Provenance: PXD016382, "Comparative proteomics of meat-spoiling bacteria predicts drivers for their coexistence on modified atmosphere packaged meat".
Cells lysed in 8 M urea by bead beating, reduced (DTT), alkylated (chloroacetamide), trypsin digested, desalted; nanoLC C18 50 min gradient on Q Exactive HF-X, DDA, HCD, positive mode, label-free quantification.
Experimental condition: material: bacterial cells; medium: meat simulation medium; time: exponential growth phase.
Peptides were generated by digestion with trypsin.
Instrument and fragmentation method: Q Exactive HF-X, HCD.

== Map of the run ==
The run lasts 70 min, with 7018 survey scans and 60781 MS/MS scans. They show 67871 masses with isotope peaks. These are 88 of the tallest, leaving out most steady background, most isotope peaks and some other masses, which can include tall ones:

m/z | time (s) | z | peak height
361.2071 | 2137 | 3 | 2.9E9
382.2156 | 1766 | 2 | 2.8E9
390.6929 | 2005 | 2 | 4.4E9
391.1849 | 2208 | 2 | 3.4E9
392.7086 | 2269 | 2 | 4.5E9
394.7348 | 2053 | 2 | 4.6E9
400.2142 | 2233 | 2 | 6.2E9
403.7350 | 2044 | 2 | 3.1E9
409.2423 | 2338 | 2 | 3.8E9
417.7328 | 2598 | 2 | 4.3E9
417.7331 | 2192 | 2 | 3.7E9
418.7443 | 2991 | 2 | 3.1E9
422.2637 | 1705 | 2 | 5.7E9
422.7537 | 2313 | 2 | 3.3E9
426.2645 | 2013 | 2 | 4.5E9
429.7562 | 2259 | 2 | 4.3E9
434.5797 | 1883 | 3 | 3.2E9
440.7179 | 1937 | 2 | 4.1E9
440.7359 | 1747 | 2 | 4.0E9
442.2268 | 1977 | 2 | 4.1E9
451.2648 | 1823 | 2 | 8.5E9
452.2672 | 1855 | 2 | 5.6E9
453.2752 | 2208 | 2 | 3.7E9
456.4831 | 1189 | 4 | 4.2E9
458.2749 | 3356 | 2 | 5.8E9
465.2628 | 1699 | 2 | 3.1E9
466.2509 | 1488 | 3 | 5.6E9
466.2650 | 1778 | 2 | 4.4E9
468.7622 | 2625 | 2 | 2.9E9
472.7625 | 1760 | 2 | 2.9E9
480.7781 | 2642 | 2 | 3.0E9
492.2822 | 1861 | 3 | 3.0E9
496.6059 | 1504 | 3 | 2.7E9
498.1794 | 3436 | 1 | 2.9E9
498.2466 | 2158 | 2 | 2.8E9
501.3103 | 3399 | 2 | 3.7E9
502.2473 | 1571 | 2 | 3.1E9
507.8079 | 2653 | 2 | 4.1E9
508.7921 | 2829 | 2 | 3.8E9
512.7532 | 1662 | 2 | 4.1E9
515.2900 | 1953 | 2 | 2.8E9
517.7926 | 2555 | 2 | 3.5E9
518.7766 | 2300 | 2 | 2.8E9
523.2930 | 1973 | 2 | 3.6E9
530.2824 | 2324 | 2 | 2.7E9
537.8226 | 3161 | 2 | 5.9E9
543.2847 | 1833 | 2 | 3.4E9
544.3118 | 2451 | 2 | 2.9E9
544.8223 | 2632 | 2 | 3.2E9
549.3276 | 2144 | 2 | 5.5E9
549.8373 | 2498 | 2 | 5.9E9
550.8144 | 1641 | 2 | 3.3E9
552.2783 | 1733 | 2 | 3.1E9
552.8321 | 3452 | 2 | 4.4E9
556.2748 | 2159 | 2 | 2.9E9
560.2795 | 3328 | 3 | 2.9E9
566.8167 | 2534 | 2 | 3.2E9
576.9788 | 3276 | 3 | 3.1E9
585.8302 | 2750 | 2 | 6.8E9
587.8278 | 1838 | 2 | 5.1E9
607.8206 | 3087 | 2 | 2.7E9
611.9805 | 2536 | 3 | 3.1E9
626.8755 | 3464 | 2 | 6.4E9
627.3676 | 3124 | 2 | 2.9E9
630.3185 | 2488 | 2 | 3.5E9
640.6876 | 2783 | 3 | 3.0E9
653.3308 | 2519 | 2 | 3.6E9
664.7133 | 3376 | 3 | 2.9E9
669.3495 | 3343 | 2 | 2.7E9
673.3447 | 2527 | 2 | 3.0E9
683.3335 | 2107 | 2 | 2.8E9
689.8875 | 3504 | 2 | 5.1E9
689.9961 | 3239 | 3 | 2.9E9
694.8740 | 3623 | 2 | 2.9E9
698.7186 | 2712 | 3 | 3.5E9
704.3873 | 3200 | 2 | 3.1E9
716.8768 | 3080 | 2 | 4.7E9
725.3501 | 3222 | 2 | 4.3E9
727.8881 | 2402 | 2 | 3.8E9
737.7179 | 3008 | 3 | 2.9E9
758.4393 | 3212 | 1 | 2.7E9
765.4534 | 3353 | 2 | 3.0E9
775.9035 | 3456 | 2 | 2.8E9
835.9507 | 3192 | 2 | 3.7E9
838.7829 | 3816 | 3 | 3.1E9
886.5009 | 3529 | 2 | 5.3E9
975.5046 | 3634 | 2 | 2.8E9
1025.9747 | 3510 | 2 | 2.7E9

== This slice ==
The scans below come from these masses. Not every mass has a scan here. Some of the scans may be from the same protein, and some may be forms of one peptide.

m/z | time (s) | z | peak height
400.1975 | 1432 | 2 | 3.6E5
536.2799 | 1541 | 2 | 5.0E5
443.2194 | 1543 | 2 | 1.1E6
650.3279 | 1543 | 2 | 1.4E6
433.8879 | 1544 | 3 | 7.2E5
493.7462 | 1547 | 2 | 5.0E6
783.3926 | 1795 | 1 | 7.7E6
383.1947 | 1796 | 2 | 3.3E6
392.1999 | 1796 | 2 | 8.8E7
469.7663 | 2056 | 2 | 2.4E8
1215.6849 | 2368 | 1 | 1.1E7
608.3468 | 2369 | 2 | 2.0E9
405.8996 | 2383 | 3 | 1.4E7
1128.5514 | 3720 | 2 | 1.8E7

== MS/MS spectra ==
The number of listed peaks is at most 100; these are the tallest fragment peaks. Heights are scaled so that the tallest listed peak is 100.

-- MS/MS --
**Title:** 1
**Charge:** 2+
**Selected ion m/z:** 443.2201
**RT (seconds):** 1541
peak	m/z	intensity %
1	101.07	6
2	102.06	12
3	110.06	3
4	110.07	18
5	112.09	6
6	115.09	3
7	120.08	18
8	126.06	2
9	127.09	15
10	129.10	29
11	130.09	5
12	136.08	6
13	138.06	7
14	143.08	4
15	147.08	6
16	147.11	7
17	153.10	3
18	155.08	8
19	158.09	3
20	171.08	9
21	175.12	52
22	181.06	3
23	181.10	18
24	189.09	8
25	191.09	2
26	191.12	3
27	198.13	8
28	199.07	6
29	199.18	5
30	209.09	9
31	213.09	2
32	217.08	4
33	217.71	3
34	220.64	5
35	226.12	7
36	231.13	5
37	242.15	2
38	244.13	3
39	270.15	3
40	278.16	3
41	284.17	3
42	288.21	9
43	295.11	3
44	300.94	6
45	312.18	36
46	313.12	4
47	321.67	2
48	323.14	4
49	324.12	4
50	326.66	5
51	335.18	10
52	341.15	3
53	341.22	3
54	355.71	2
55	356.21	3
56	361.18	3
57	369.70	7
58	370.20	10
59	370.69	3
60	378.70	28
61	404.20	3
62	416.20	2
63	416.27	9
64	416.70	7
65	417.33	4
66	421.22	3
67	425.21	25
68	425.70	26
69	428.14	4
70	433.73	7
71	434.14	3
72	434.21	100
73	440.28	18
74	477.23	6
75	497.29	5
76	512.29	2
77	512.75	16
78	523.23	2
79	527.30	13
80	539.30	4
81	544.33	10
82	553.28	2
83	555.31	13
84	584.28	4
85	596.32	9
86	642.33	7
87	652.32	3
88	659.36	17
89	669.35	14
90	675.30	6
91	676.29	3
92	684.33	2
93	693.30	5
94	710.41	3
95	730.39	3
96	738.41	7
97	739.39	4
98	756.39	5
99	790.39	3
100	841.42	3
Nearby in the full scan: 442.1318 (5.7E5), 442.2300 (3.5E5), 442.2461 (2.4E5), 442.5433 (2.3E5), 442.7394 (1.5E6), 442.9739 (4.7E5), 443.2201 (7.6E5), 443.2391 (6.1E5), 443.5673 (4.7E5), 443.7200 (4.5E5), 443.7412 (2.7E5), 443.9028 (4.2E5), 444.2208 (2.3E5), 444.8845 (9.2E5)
Plausible peptides:
1) ESNDKHR, confident, 99%
From: Response regulator transcription factor (KII88_01645, A0AB35FXG9)
Assigned peaks: a1 at 102.06, imm. H at 110.07, imm. R-17 at 112.09, y1-17 at 158.09, y1 at 175.12, a2 at 189.09, b2-18 at 199.07, b2 at 217.08, internal-DK at 244.13, y4^2 at 278.16, y2 at 312.18, b3-18 at 313.12, y5-17^2 at 326.66, y5^2 at 335.18, y6^2 at 378.70, b4-18 at 428.14, precursor-18^2 at 434.21, y3 at 440.28, y4 at 555.31, y5-17 at 652.32, y5 at 669.35, b6-18 at 693.30, y6 at 756.39

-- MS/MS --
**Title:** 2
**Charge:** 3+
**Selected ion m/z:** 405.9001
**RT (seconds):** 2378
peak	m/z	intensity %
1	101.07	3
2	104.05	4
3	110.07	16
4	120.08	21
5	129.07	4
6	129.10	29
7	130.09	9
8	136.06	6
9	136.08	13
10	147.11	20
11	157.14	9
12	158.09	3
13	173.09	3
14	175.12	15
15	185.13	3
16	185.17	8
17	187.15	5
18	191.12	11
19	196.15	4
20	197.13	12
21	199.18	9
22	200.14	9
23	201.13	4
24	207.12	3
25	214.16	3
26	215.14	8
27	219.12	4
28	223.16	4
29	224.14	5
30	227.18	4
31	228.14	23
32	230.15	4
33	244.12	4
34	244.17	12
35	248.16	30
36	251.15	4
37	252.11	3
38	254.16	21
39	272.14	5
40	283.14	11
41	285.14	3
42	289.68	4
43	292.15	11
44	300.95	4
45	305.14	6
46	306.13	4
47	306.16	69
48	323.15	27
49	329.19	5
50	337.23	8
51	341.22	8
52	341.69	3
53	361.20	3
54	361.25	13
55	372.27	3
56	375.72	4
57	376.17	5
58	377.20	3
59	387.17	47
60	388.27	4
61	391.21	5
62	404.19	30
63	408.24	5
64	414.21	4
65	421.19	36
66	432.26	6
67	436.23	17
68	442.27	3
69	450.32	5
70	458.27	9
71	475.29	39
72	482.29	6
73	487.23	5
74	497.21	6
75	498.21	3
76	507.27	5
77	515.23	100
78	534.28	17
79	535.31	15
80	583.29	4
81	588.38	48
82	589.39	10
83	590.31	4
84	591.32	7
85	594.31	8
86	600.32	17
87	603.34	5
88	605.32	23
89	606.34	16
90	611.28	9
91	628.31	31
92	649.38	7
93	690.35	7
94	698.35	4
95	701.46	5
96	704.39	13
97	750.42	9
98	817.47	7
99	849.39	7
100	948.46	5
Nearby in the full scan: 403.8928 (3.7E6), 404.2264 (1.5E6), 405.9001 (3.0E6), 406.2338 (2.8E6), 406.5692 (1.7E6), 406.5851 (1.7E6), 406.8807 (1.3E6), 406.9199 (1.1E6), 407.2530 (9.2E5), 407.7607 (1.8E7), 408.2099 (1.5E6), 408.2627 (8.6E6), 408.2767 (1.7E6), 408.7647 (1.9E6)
Plausible peptides:
1) RDDQIINLTK, confident, 99%
From: Response regulator transcription factor (KII88_01645, A0AB35FXG9)
Assigned peaks: imm. Q at 101.07, y1-18 at 129.10, y1-17 at 130.09, y1 at 147.11, y2-18 at 230.15, y2 at 248.16, b2 at 272.14, internal-NLT at 329.19, internal-IIN at 341.22, y3 at 361.25, b3 at 387.17, internal-INLT at 442.27, y4-17 at 458.27, y4 at 475.29, a4 at 487.23, b4-18 at 497.21, b4 at 515.23, y5 at 588.38, a5 at 600.32, b5-17 at 611.28, b5 at 628.31, y6 at 701.46

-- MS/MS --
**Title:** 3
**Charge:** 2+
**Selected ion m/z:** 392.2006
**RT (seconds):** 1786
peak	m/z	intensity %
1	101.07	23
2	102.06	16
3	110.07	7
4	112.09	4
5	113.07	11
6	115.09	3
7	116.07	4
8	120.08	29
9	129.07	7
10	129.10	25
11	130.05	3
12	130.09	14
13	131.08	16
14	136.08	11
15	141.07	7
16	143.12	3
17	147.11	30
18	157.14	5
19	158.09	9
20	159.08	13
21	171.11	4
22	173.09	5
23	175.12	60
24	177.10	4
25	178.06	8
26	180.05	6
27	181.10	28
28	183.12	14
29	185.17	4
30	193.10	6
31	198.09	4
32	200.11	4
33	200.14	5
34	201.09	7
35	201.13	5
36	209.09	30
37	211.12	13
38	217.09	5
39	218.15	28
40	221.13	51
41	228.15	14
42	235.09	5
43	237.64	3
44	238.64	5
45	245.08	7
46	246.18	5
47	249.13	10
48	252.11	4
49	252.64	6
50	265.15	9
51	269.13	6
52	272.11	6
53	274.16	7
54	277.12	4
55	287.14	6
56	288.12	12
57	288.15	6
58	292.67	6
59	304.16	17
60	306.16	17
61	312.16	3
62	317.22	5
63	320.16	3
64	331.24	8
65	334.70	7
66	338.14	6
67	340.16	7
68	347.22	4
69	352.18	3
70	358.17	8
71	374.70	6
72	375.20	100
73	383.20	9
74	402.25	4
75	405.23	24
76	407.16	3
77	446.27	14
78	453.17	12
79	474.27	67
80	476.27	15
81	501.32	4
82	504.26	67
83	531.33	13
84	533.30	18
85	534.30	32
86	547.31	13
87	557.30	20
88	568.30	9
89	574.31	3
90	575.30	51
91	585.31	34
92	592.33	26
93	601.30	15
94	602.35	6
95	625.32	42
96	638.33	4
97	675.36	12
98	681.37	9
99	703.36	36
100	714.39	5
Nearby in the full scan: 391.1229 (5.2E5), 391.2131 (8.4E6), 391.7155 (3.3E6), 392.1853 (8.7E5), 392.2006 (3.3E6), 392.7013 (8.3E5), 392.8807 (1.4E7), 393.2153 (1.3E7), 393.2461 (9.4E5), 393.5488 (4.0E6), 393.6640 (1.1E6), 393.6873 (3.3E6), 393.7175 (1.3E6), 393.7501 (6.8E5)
Plausible peptides:
1) GTGYVMR, fairly confident, 90%
From: Response regulator transcription factor (KII88_01645, A0AB35FXG9)
Assigned peaks: imm. R-17 at 112.09, a2 at 131.08, imm. Y at 136.08, b2-18 at 141.07, y1-17 at 158.09, b2 at 159.08, y1 at 175.12, b3-18 at 198.09, y2-18 at 288.15, y2 at 306.16, y3 at 405.23, y4 at 568.30, y5 at 625.32
Looks chimeric with: ARFEAQVAER (3+, m/z 392.88): b2 at 228.15, y2 at 304.16, y3 at 375.20, y4 at 474.27, b4 at 504.26, b5 at 575.30, b6 at 703.36

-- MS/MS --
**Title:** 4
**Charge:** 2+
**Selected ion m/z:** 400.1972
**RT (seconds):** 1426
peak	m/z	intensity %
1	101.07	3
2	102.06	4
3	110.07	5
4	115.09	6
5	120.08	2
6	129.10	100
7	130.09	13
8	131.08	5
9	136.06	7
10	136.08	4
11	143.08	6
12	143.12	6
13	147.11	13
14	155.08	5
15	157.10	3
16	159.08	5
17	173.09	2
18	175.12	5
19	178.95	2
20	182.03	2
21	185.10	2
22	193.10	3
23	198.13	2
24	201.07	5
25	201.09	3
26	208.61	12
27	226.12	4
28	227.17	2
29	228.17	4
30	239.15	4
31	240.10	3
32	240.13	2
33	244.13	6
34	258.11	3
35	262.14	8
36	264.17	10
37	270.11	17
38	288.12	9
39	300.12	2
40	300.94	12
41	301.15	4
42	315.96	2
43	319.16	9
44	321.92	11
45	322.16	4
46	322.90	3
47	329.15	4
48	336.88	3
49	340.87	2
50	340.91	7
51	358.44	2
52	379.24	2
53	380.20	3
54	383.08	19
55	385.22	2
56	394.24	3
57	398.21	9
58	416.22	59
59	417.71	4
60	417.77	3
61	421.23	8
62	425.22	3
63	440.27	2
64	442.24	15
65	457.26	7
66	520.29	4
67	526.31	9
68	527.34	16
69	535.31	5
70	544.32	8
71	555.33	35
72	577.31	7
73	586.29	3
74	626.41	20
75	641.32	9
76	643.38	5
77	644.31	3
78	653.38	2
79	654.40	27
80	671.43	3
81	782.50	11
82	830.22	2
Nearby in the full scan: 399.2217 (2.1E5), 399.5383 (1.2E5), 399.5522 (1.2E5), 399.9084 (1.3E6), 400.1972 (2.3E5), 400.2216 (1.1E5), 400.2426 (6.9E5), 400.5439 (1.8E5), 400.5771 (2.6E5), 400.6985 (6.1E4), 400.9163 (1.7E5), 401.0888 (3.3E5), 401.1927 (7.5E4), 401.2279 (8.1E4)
Against scan 3, this peptide measures about 15.99 Da heavier. Recurring here: that scan's b2 and y1. Shifted by that mass: scan 3's y2 to 322.16, y3 to 421.23, y5 to 641.32.
Plausible peptides:
1) GTGYVM(ox)R, fairly confident, 90%
From: Response regulator transcription factor (KII88_01645, A0AB35FXG9)
Assigned peaks: a2 at 131.08, imm. Y at 136.08, b2 at 159.08, y1 at 175.12, y2 at 322.16, y3 at 421.23, y4-64 at 520.29, y5-64 at 577.31, y5 at 641.32

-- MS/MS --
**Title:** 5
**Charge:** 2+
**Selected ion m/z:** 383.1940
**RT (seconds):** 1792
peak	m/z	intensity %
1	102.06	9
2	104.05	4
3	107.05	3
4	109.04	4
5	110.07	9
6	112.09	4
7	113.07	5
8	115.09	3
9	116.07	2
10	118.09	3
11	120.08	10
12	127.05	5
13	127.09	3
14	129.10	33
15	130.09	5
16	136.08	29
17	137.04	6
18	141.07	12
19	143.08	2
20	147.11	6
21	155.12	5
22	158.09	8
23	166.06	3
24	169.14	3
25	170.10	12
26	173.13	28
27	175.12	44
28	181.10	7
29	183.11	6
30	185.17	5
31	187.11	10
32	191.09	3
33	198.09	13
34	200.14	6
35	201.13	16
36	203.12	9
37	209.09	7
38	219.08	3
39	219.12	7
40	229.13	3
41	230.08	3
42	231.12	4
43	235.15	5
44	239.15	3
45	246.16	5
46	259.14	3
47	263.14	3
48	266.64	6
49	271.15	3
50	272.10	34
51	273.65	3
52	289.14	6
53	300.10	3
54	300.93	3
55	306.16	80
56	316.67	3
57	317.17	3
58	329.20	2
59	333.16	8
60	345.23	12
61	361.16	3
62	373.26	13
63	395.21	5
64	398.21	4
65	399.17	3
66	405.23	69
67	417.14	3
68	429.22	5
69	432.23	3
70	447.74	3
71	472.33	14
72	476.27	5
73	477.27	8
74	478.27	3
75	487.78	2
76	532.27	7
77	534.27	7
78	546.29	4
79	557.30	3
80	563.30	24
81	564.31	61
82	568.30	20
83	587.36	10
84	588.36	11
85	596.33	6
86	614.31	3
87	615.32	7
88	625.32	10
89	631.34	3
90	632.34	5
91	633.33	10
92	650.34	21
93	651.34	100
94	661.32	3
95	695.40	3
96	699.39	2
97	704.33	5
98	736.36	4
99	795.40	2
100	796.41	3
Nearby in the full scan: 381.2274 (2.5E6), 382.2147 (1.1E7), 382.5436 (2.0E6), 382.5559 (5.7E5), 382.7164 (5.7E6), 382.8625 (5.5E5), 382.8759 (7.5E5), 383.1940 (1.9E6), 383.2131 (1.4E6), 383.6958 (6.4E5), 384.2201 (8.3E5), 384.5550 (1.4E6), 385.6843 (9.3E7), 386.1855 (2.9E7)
Relative to scan 3, this peptide measures about 18.01 Da lighter. Recurring here: scan 3's y1, y2, y3, y4 and y5. Moved by the same mass: that scan's b2 to 141.07.
Plausible peptides:
1) GT(-h2o)GYVMR, fairly confident, 90%
From: Response regulator transcription factor (KII88_01645, A0AB35FXG9)
Assigned peaks: imm. M at 104.05, imm. R-17 at 112.09, a2 at 113.07, imm. Y at 136.08, b2 at 141.07, y1-17 at 158.09, a3 at 170.10, y1 at 175.12, b3 at 198.09, y2-17 at 289.14, y2 at 306.16, a4 at 333.16, b4 at 361.16, y3 at 405.23, y4 at 568.30, y5 at 625.32

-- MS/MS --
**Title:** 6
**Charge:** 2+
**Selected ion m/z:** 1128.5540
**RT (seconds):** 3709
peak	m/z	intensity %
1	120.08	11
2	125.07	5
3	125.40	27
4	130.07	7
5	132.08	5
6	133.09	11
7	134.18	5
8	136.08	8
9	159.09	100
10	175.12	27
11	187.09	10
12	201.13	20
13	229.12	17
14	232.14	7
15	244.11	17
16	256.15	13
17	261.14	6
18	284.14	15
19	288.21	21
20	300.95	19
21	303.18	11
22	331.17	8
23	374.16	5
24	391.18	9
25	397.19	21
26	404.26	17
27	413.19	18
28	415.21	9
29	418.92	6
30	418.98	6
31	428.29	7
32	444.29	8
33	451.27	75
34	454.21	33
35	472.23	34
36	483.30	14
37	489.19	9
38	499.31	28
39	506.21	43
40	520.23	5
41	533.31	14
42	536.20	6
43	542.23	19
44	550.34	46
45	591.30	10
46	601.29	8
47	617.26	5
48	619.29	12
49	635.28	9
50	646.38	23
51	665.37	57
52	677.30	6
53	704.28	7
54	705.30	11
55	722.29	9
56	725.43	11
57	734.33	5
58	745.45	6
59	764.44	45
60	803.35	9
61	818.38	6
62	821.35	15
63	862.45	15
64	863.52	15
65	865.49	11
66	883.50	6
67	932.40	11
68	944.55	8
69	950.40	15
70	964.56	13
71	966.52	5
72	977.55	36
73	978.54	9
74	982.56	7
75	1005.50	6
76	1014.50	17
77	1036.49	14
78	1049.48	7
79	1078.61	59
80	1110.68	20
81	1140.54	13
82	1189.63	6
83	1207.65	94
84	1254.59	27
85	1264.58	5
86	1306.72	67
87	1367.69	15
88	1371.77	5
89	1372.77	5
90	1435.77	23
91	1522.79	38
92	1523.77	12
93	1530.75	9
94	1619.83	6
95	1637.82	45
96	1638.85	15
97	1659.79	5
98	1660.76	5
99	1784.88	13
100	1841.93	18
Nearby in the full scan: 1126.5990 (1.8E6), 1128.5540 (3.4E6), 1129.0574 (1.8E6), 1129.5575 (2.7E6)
Plausible peptides:
1) EVWGFDSEVETNVVDVYIR, fairly confident, 90%
From: Response regulator transcription factor (KII88_01645, A0AB35FXG9)
Assigned peaks: imm. F at 120.08, imm. Y at 136.08, imm. W at 159.09, y1 at 175.12, a2 at 201.13, b2 at 229.12, internal-WG at 244.11, y2 at 288.21, internal-WGF at 391.18, b3-18 at 397.19, b3 at 415.21, y3 at 451.27, b4-18 at 454.21, b4 at 472.23, internal-WGFD at 506.21, y4 at 550.34, a5 at 591.30, b5-18 at 601.29, b5 at 619.29, y5 at 665.37, b6 at 734.33, y6 at 764.44, b7-18 at 803.35, b7 at 821.35, y7 at 863.52, b8 at 950.40, y8 at 977.55, y17-18^2 at 1005.50, y17^2 at 1014.50, b9 at 1049.48, y9 at 1078.61, y10-18 at 1189.63, y10 at 1207.65, y11 at 1306.72, y12 at 1435.77, y13 at 1522.79, y14-18 at 1619.83, y14 at 1637.82, y15 at 1784.88, y16 at 1841.93

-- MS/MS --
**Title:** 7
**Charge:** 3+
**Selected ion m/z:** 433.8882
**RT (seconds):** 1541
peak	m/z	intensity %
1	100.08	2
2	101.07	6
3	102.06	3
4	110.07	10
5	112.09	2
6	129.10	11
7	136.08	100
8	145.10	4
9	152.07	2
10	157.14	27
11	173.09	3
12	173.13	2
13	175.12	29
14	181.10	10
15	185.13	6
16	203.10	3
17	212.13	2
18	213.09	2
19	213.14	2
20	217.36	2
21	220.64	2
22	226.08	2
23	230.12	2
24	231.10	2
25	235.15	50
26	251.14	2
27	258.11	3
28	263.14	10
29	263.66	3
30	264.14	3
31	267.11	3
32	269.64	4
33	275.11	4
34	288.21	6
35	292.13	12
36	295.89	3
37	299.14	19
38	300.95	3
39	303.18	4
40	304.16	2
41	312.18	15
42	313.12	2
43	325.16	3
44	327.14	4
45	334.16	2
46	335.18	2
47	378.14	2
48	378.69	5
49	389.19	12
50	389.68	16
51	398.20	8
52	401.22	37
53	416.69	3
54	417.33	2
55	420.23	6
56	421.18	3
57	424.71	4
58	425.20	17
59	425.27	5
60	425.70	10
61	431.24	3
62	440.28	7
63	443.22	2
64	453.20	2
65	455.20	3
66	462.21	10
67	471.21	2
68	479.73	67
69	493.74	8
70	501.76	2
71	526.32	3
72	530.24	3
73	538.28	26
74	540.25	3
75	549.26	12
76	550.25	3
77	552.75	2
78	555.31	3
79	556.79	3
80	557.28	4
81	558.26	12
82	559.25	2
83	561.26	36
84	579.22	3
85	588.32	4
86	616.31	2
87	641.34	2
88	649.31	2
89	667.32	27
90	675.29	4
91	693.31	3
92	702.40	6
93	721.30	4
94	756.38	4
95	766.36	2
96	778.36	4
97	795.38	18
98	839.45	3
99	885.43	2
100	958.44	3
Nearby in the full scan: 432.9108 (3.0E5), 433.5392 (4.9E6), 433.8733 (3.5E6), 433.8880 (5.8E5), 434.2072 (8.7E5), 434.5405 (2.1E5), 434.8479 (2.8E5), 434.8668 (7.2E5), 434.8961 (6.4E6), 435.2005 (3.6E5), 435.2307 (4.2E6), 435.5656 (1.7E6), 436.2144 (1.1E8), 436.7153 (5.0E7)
Against scan 1, the neutral mass is about 414.22 Da heavier. The two peak together, so the shorter may have broken off the longer in the ion source. Shared peaks include that scan's y1, y2, y3, y4, y5^2, y6 and y6^2.
Plausible peptides:
1) AIETESNDKHR, confident, 99%
From: Response regulator transcription factor (KII88_01645, A0AB35FXG9)
Assigned peaks: imm. E at 102.06, imm. H at 110.07, imm. R-17 at 112.09, a2 at 157.14, y1 at 175.12, b2 at 185.13, y3-17^2 at 212.13, y3^2 at 220.64, y4-17^2 at 269.64, y2 at 312.18, y5^2 at 335.18, y6^2 at 378.69, y3 at 440.28, y7^2 at 443.22, y8^2 at 493.74, y4-17 at 538.28, y9-18^2 at 549.26, y4 at 555.31, y9^2 at 558.26, y6 at 756.38, y7 at 885.43

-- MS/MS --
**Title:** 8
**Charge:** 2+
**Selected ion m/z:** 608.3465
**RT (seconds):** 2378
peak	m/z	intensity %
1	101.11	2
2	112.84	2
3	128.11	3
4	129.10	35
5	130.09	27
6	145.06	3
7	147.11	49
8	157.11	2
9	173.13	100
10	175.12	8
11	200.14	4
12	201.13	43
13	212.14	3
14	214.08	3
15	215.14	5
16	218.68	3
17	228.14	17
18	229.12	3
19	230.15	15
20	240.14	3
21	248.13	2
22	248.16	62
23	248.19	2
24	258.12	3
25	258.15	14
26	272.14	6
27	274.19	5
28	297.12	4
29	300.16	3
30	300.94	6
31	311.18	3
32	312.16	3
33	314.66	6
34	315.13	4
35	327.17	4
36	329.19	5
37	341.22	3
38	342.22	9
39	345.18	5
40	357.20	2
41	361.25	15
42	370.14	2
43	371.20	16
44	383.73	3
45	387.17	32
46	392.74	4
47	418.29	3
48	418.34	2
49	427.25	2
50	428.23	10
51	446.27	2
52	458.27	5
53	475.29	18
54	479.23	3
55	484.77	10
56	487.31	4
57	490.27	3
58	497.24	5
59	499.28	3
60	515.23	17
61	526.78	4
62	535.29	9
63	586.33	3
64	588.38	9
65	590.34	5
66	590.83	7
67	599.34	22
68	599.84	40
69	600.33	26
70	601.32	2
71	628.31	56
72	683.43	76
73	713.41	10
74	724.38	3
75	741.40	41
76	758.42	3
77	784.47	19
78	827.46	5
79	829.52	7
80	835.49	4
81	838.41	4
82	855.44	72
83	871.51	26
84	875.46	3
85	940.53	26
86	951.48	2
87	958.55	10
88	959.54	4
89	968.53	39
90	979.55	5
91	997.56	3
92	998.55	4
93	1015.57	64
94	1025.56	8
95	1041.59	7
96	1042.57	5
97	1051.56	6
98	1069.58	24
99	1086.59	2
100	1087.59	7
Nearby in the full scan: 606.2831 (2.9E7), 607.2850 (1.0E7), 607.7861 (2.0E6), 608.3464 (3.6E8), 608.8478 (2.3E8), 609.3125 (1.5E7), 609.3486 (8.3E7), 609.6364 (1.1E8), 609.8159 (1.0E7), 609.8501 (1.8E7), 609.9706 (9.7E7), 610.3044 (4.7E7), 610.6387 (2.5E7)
The same neutral mass as scan 2, at another charge and at about the same time. Shared peaks include that scan's b3, b4, b5, y1, y2, y3, y4 and y5.
Plausible peptides:
1) RDDQIINLTK, confident, 99%
From: Response regulator transcription factor (KII88_01645, A0AB35FXG9)
Assigned peaks: imm. K at 101.11, y1-18 at 129.10, y1-17 at 130.09, y1 at 147.11, internal-IN-28 at 200.14, internal-LT at 215.14, internal-IN at 228.14, y2-18 at 230.15, y2 at 248.16, b2 at 272.14, internal-NLT-18 at 311.18, b5^2 at 314.66, internal-NLT at 329.19, internal-IIN at 341.22, y3 at 361.25, b3-17 at 370.14, b6^2 at 371.20, b3 at 387.17, b7^2 at 428.23, y4-17 at 458.27, y4 at 475.29, b8^2 at 484.77, b4 at 515.23, b9-17^2 at 526.78, b9^2 at 535.29, y5 at 588.38, precursor-18^2 at 599.34, precursor-17^2 at 599.84, b5 at 628.31, a6 at 713.41, b6-17 at 724.38, b6 at 741.40, y7 at 829.52, b7 at 855.44, a8 at 940.53, b8 at 968.53, a9 at 1041.59, b9-18 at 1051.56, b9 at 1069.58

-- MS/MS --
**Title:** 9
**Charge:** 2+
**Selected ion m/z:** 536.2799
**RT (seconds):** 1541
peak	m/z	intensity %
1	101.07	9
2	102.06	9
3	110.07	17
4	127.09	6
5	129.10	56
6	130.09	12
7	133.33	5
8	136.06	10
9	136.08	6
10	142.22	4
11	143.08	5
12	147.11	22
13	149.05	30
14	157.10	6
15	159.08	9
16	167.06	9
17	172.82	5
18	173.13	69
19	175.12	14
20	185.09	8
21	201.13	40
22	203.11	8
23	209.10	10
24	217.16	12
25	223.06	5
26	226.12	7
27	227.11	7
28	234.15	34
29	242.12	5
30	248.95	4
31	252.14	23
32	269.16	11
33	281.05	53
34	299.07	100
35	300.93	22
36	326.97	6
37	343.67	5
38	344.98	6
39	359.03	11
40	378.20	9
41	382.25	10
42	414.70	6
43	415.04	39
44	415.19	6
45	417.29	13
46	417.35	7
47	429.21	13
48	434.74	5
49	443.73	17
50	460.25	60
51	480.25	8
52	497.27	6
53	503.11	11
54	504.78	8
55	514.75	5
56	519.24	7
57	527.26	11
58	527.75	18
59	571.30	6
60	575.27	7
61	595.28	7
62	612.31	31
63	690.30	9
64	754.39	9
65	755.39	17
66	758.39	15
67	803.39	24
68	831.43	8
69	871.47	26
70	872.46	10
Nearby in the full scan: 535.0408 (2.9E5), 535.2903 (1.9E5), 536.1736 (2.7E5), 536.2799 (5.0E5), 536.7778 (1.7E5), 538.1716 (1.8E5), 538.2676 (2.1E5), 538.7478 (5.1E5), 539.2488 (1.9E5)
Plausible peptides:
1) (+26)-NKIDDPESK, fairly confident, 85%
From: Response regulator transcription factor (KII88_01645, A0AB35FXG9)
Assigned peaks: imm. E at 102.06, y1-18 at 129.10, y1-17 at 130.09, y1 at 147.11, y2 at 234.15, b2-17 at 252.14, b2 at 269.16, b3 at 382.25, y4 at 460.25, b4-17 at 480.25, b4 at 497.27, precursor-18^2 at 527.26, precursor-17^2 at 527.75, y5 at 575.27, b5-17 at 595.28, b5 at 612.31, y6 at 690.30, y7 at 803.39

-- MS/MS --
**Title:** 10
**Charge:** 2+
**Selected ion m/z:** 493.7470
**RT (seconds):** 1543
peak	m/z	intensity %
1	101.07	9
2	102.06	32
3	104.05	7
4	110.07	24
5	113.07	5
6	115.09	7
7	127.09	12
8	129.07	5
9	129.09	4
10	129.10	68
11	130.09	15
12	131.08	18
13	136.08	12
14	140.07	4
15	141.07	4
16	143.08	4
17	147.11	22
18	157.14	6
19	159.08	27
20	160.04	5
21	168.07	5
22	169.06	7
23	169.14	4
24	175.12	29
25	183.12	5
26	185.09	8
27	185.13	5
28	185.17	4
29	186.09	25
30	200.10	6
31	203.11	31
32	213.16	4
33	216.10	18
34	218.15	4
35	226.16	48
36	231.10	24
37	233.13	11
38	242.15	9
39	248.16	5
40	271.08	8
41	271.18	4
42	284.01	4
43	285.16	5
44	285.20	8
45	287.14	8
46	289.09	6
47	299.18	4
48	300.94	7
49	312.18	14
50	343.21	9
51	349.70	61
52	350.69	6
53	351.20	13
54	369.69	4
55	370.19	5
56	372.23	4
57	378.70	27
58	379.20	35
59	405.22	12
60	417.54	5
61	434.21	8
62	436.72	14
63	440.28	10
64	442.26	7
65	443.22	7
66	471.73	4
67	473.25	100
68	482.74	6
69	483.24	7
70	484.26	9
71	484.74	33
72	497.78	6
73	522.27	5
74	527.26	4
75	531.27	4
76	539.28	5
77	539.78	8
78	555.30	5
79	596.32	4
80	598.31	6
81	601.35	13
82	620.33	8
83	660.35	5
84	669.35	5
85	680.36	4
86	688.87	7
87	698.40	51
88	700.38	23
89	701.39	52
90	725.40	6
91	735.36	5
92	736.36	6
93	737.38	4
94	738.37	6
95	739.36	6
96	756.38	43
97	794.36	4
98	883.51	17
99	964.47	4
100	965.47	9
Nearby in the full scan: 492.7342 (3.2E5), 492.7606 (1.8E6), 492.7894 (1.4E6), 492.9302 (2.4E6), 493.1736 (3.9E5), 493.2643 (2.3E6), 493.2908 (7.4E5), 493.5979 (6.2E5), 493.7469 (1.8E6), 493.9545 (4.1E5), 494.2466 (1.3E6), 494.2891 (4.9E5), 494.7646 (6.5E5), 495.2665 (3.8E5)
Relative to scan 1, this peptide measures about 101.05 Da heavier. Shared peaks include that scan's y1, y2, y3, y4, y5, y6 and y6^2.
Plausible peptides:
1) TESNDKHR, fairly confident, 90%
From: Response regulator transcription factor (KII88_01645, A0AB35FXG9)
Assigned peaks: imm. E at 102.06, imm. H at 110.07, y1 at 175.12, a2 at 203.11, b2 at 231.10, y2 at 312.18, y6-18^2 at 369.69, y6-17^2 at 370.19, y6^2 at 378.70, y7-18^2 at 434.21, y3 at 440.28, y7^2 at 443.22, precursor-18^2 at 484.74, y4 at 555.30, y5 at 669.35, y6-18 at 738.37, y6-17 at 739.36, y6 at 756.38, b7-18 at 794.36

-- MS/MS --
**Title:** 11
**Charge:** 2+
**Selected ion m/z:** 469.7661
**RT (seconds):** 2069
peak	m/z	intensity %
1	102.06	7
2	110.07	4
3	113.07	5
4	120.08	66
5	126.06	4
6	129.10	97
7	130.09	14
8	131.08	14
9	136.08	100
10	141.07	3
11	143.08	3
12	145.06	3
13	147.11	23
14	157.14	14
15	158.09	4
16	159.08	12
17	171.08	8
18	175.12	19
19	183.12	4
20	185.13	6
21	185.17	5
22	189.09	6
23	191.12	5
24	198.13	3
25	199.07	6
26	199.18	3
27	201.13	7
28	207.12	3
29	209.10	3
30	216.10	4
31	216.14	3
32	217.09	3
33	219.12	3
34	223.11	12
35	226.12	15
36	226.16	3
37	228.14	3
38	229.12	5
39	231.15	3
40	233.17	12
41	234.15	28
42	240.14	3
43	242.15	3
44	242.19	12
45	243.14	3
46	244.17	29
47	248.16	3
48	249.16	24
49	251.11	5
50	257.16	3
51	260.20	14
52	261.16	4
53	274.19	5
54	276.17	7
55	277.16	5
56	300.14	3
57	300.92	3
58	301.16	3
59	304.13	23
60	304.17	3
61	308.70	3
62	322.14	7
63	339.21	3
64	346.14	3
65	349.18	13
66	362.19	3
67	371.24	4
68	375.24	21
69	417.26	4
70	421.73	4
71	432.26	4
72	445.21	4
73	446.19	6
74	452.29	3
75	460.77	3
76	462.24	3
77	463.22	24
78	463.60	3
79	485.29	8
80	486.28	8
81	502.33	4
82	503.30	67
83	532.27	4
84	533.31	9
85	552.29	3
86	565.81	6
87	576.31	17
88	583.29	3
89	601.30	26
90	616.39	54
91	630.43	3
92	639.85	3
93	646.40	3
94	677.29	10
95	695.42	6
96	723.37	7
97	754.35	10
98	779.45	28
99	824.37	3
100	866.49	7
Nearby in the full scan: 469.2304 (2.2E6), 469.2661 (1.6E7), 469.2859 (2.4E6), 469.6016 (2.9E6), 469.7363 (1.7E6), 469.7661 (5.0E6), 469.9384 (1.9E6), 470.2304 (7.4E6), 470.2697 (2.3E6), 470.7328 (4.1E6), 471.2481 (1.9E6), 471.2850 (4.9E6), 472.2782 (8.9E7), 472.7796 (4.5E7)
Plausible peptides:
1) ASYIQTVR isolated at M+1, confident, 99%
From: Response regulator transcription factor (KII88_01645, A0AB35FXG9)
Assigned peaks: a2 at 131.08, imm. Y at 136.08, b2-18 at 141.07, y1-17 at 158.09, b2 at 159.08, y1 at 175.12, y2-17 at 257.16, y2 at 274.19, b3-18 at 304.13, y5^2 at 308.70, b3 at 322.14, y3 at 375.24, y4-18 at 485.29, y4-17 at 486.28, y4 at 503.30, y5 at 616.39, y6 at 779.45, y7 at 866.49

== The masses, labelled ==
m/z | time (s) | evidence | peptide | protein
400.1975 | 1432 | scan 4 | GTGYVM(ox)R | Response regulator transcription factor (A0AB35FXG9)
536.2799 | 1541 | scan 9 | (+26)-NKIDDPESK | Response regulator transcription factor (A0AB35FXG9)
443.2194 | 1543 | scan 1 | ESNDKHR | Response regulator transcription factor (A0AB35FXG9)
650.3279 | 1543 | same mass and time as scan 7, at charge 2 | AIETESNDKHR | Response regulator transcription factor (A0AB35FXG9)
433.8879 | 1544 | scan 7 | AIETESNDKHR | Response regulator transcription factor (A0AB35FXG9)
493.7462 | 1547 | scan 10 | TESNDKHR | Response regulator transcription factor (A0AB35FXG9)
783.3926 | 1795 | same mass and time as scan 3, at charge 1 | GTGYVMR | Response regulator transcription factor (A0AB35FXG9)
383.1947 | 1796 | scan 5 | GT(-h2o)GYVMR | Response regulator transcription factor (A0AB35FXG9)
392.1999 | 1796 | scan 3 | GTGYVMR | Response regulator transcription factor (A0AB35FXG9)
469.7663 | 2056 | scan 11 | ASYIQTVR isolated at M+1 | Response regulator transcription factor (A0AB35FXG9)
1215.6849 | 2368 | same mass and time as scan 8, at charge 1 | RDDQIINLTK | Response regulator transcription factor (A0AB35FXG9)
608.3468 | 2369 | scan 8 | RDDQIINLTK | Response regulator transcription factor (A0AB35FXG9)
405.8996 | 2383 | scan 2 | RDDQIINLTK | Response regulator transcription factor (A0AB35FXG9)
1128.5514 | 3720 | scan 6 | EVWGFDSEVETNVVDVYIR | Response regulator transcription factor (A0AB35FXG9)

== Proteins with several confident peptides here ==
- Scans 1, 2, 3, 4, 5, 6, 7, 8, 9, 10 and 11: 8 peptides of Response regulator transcription factor (KII88_01645, A0AB35FXG9). These scans cover residues 120-130, 149-158, 183-201 and 205-228 of its 229 residues.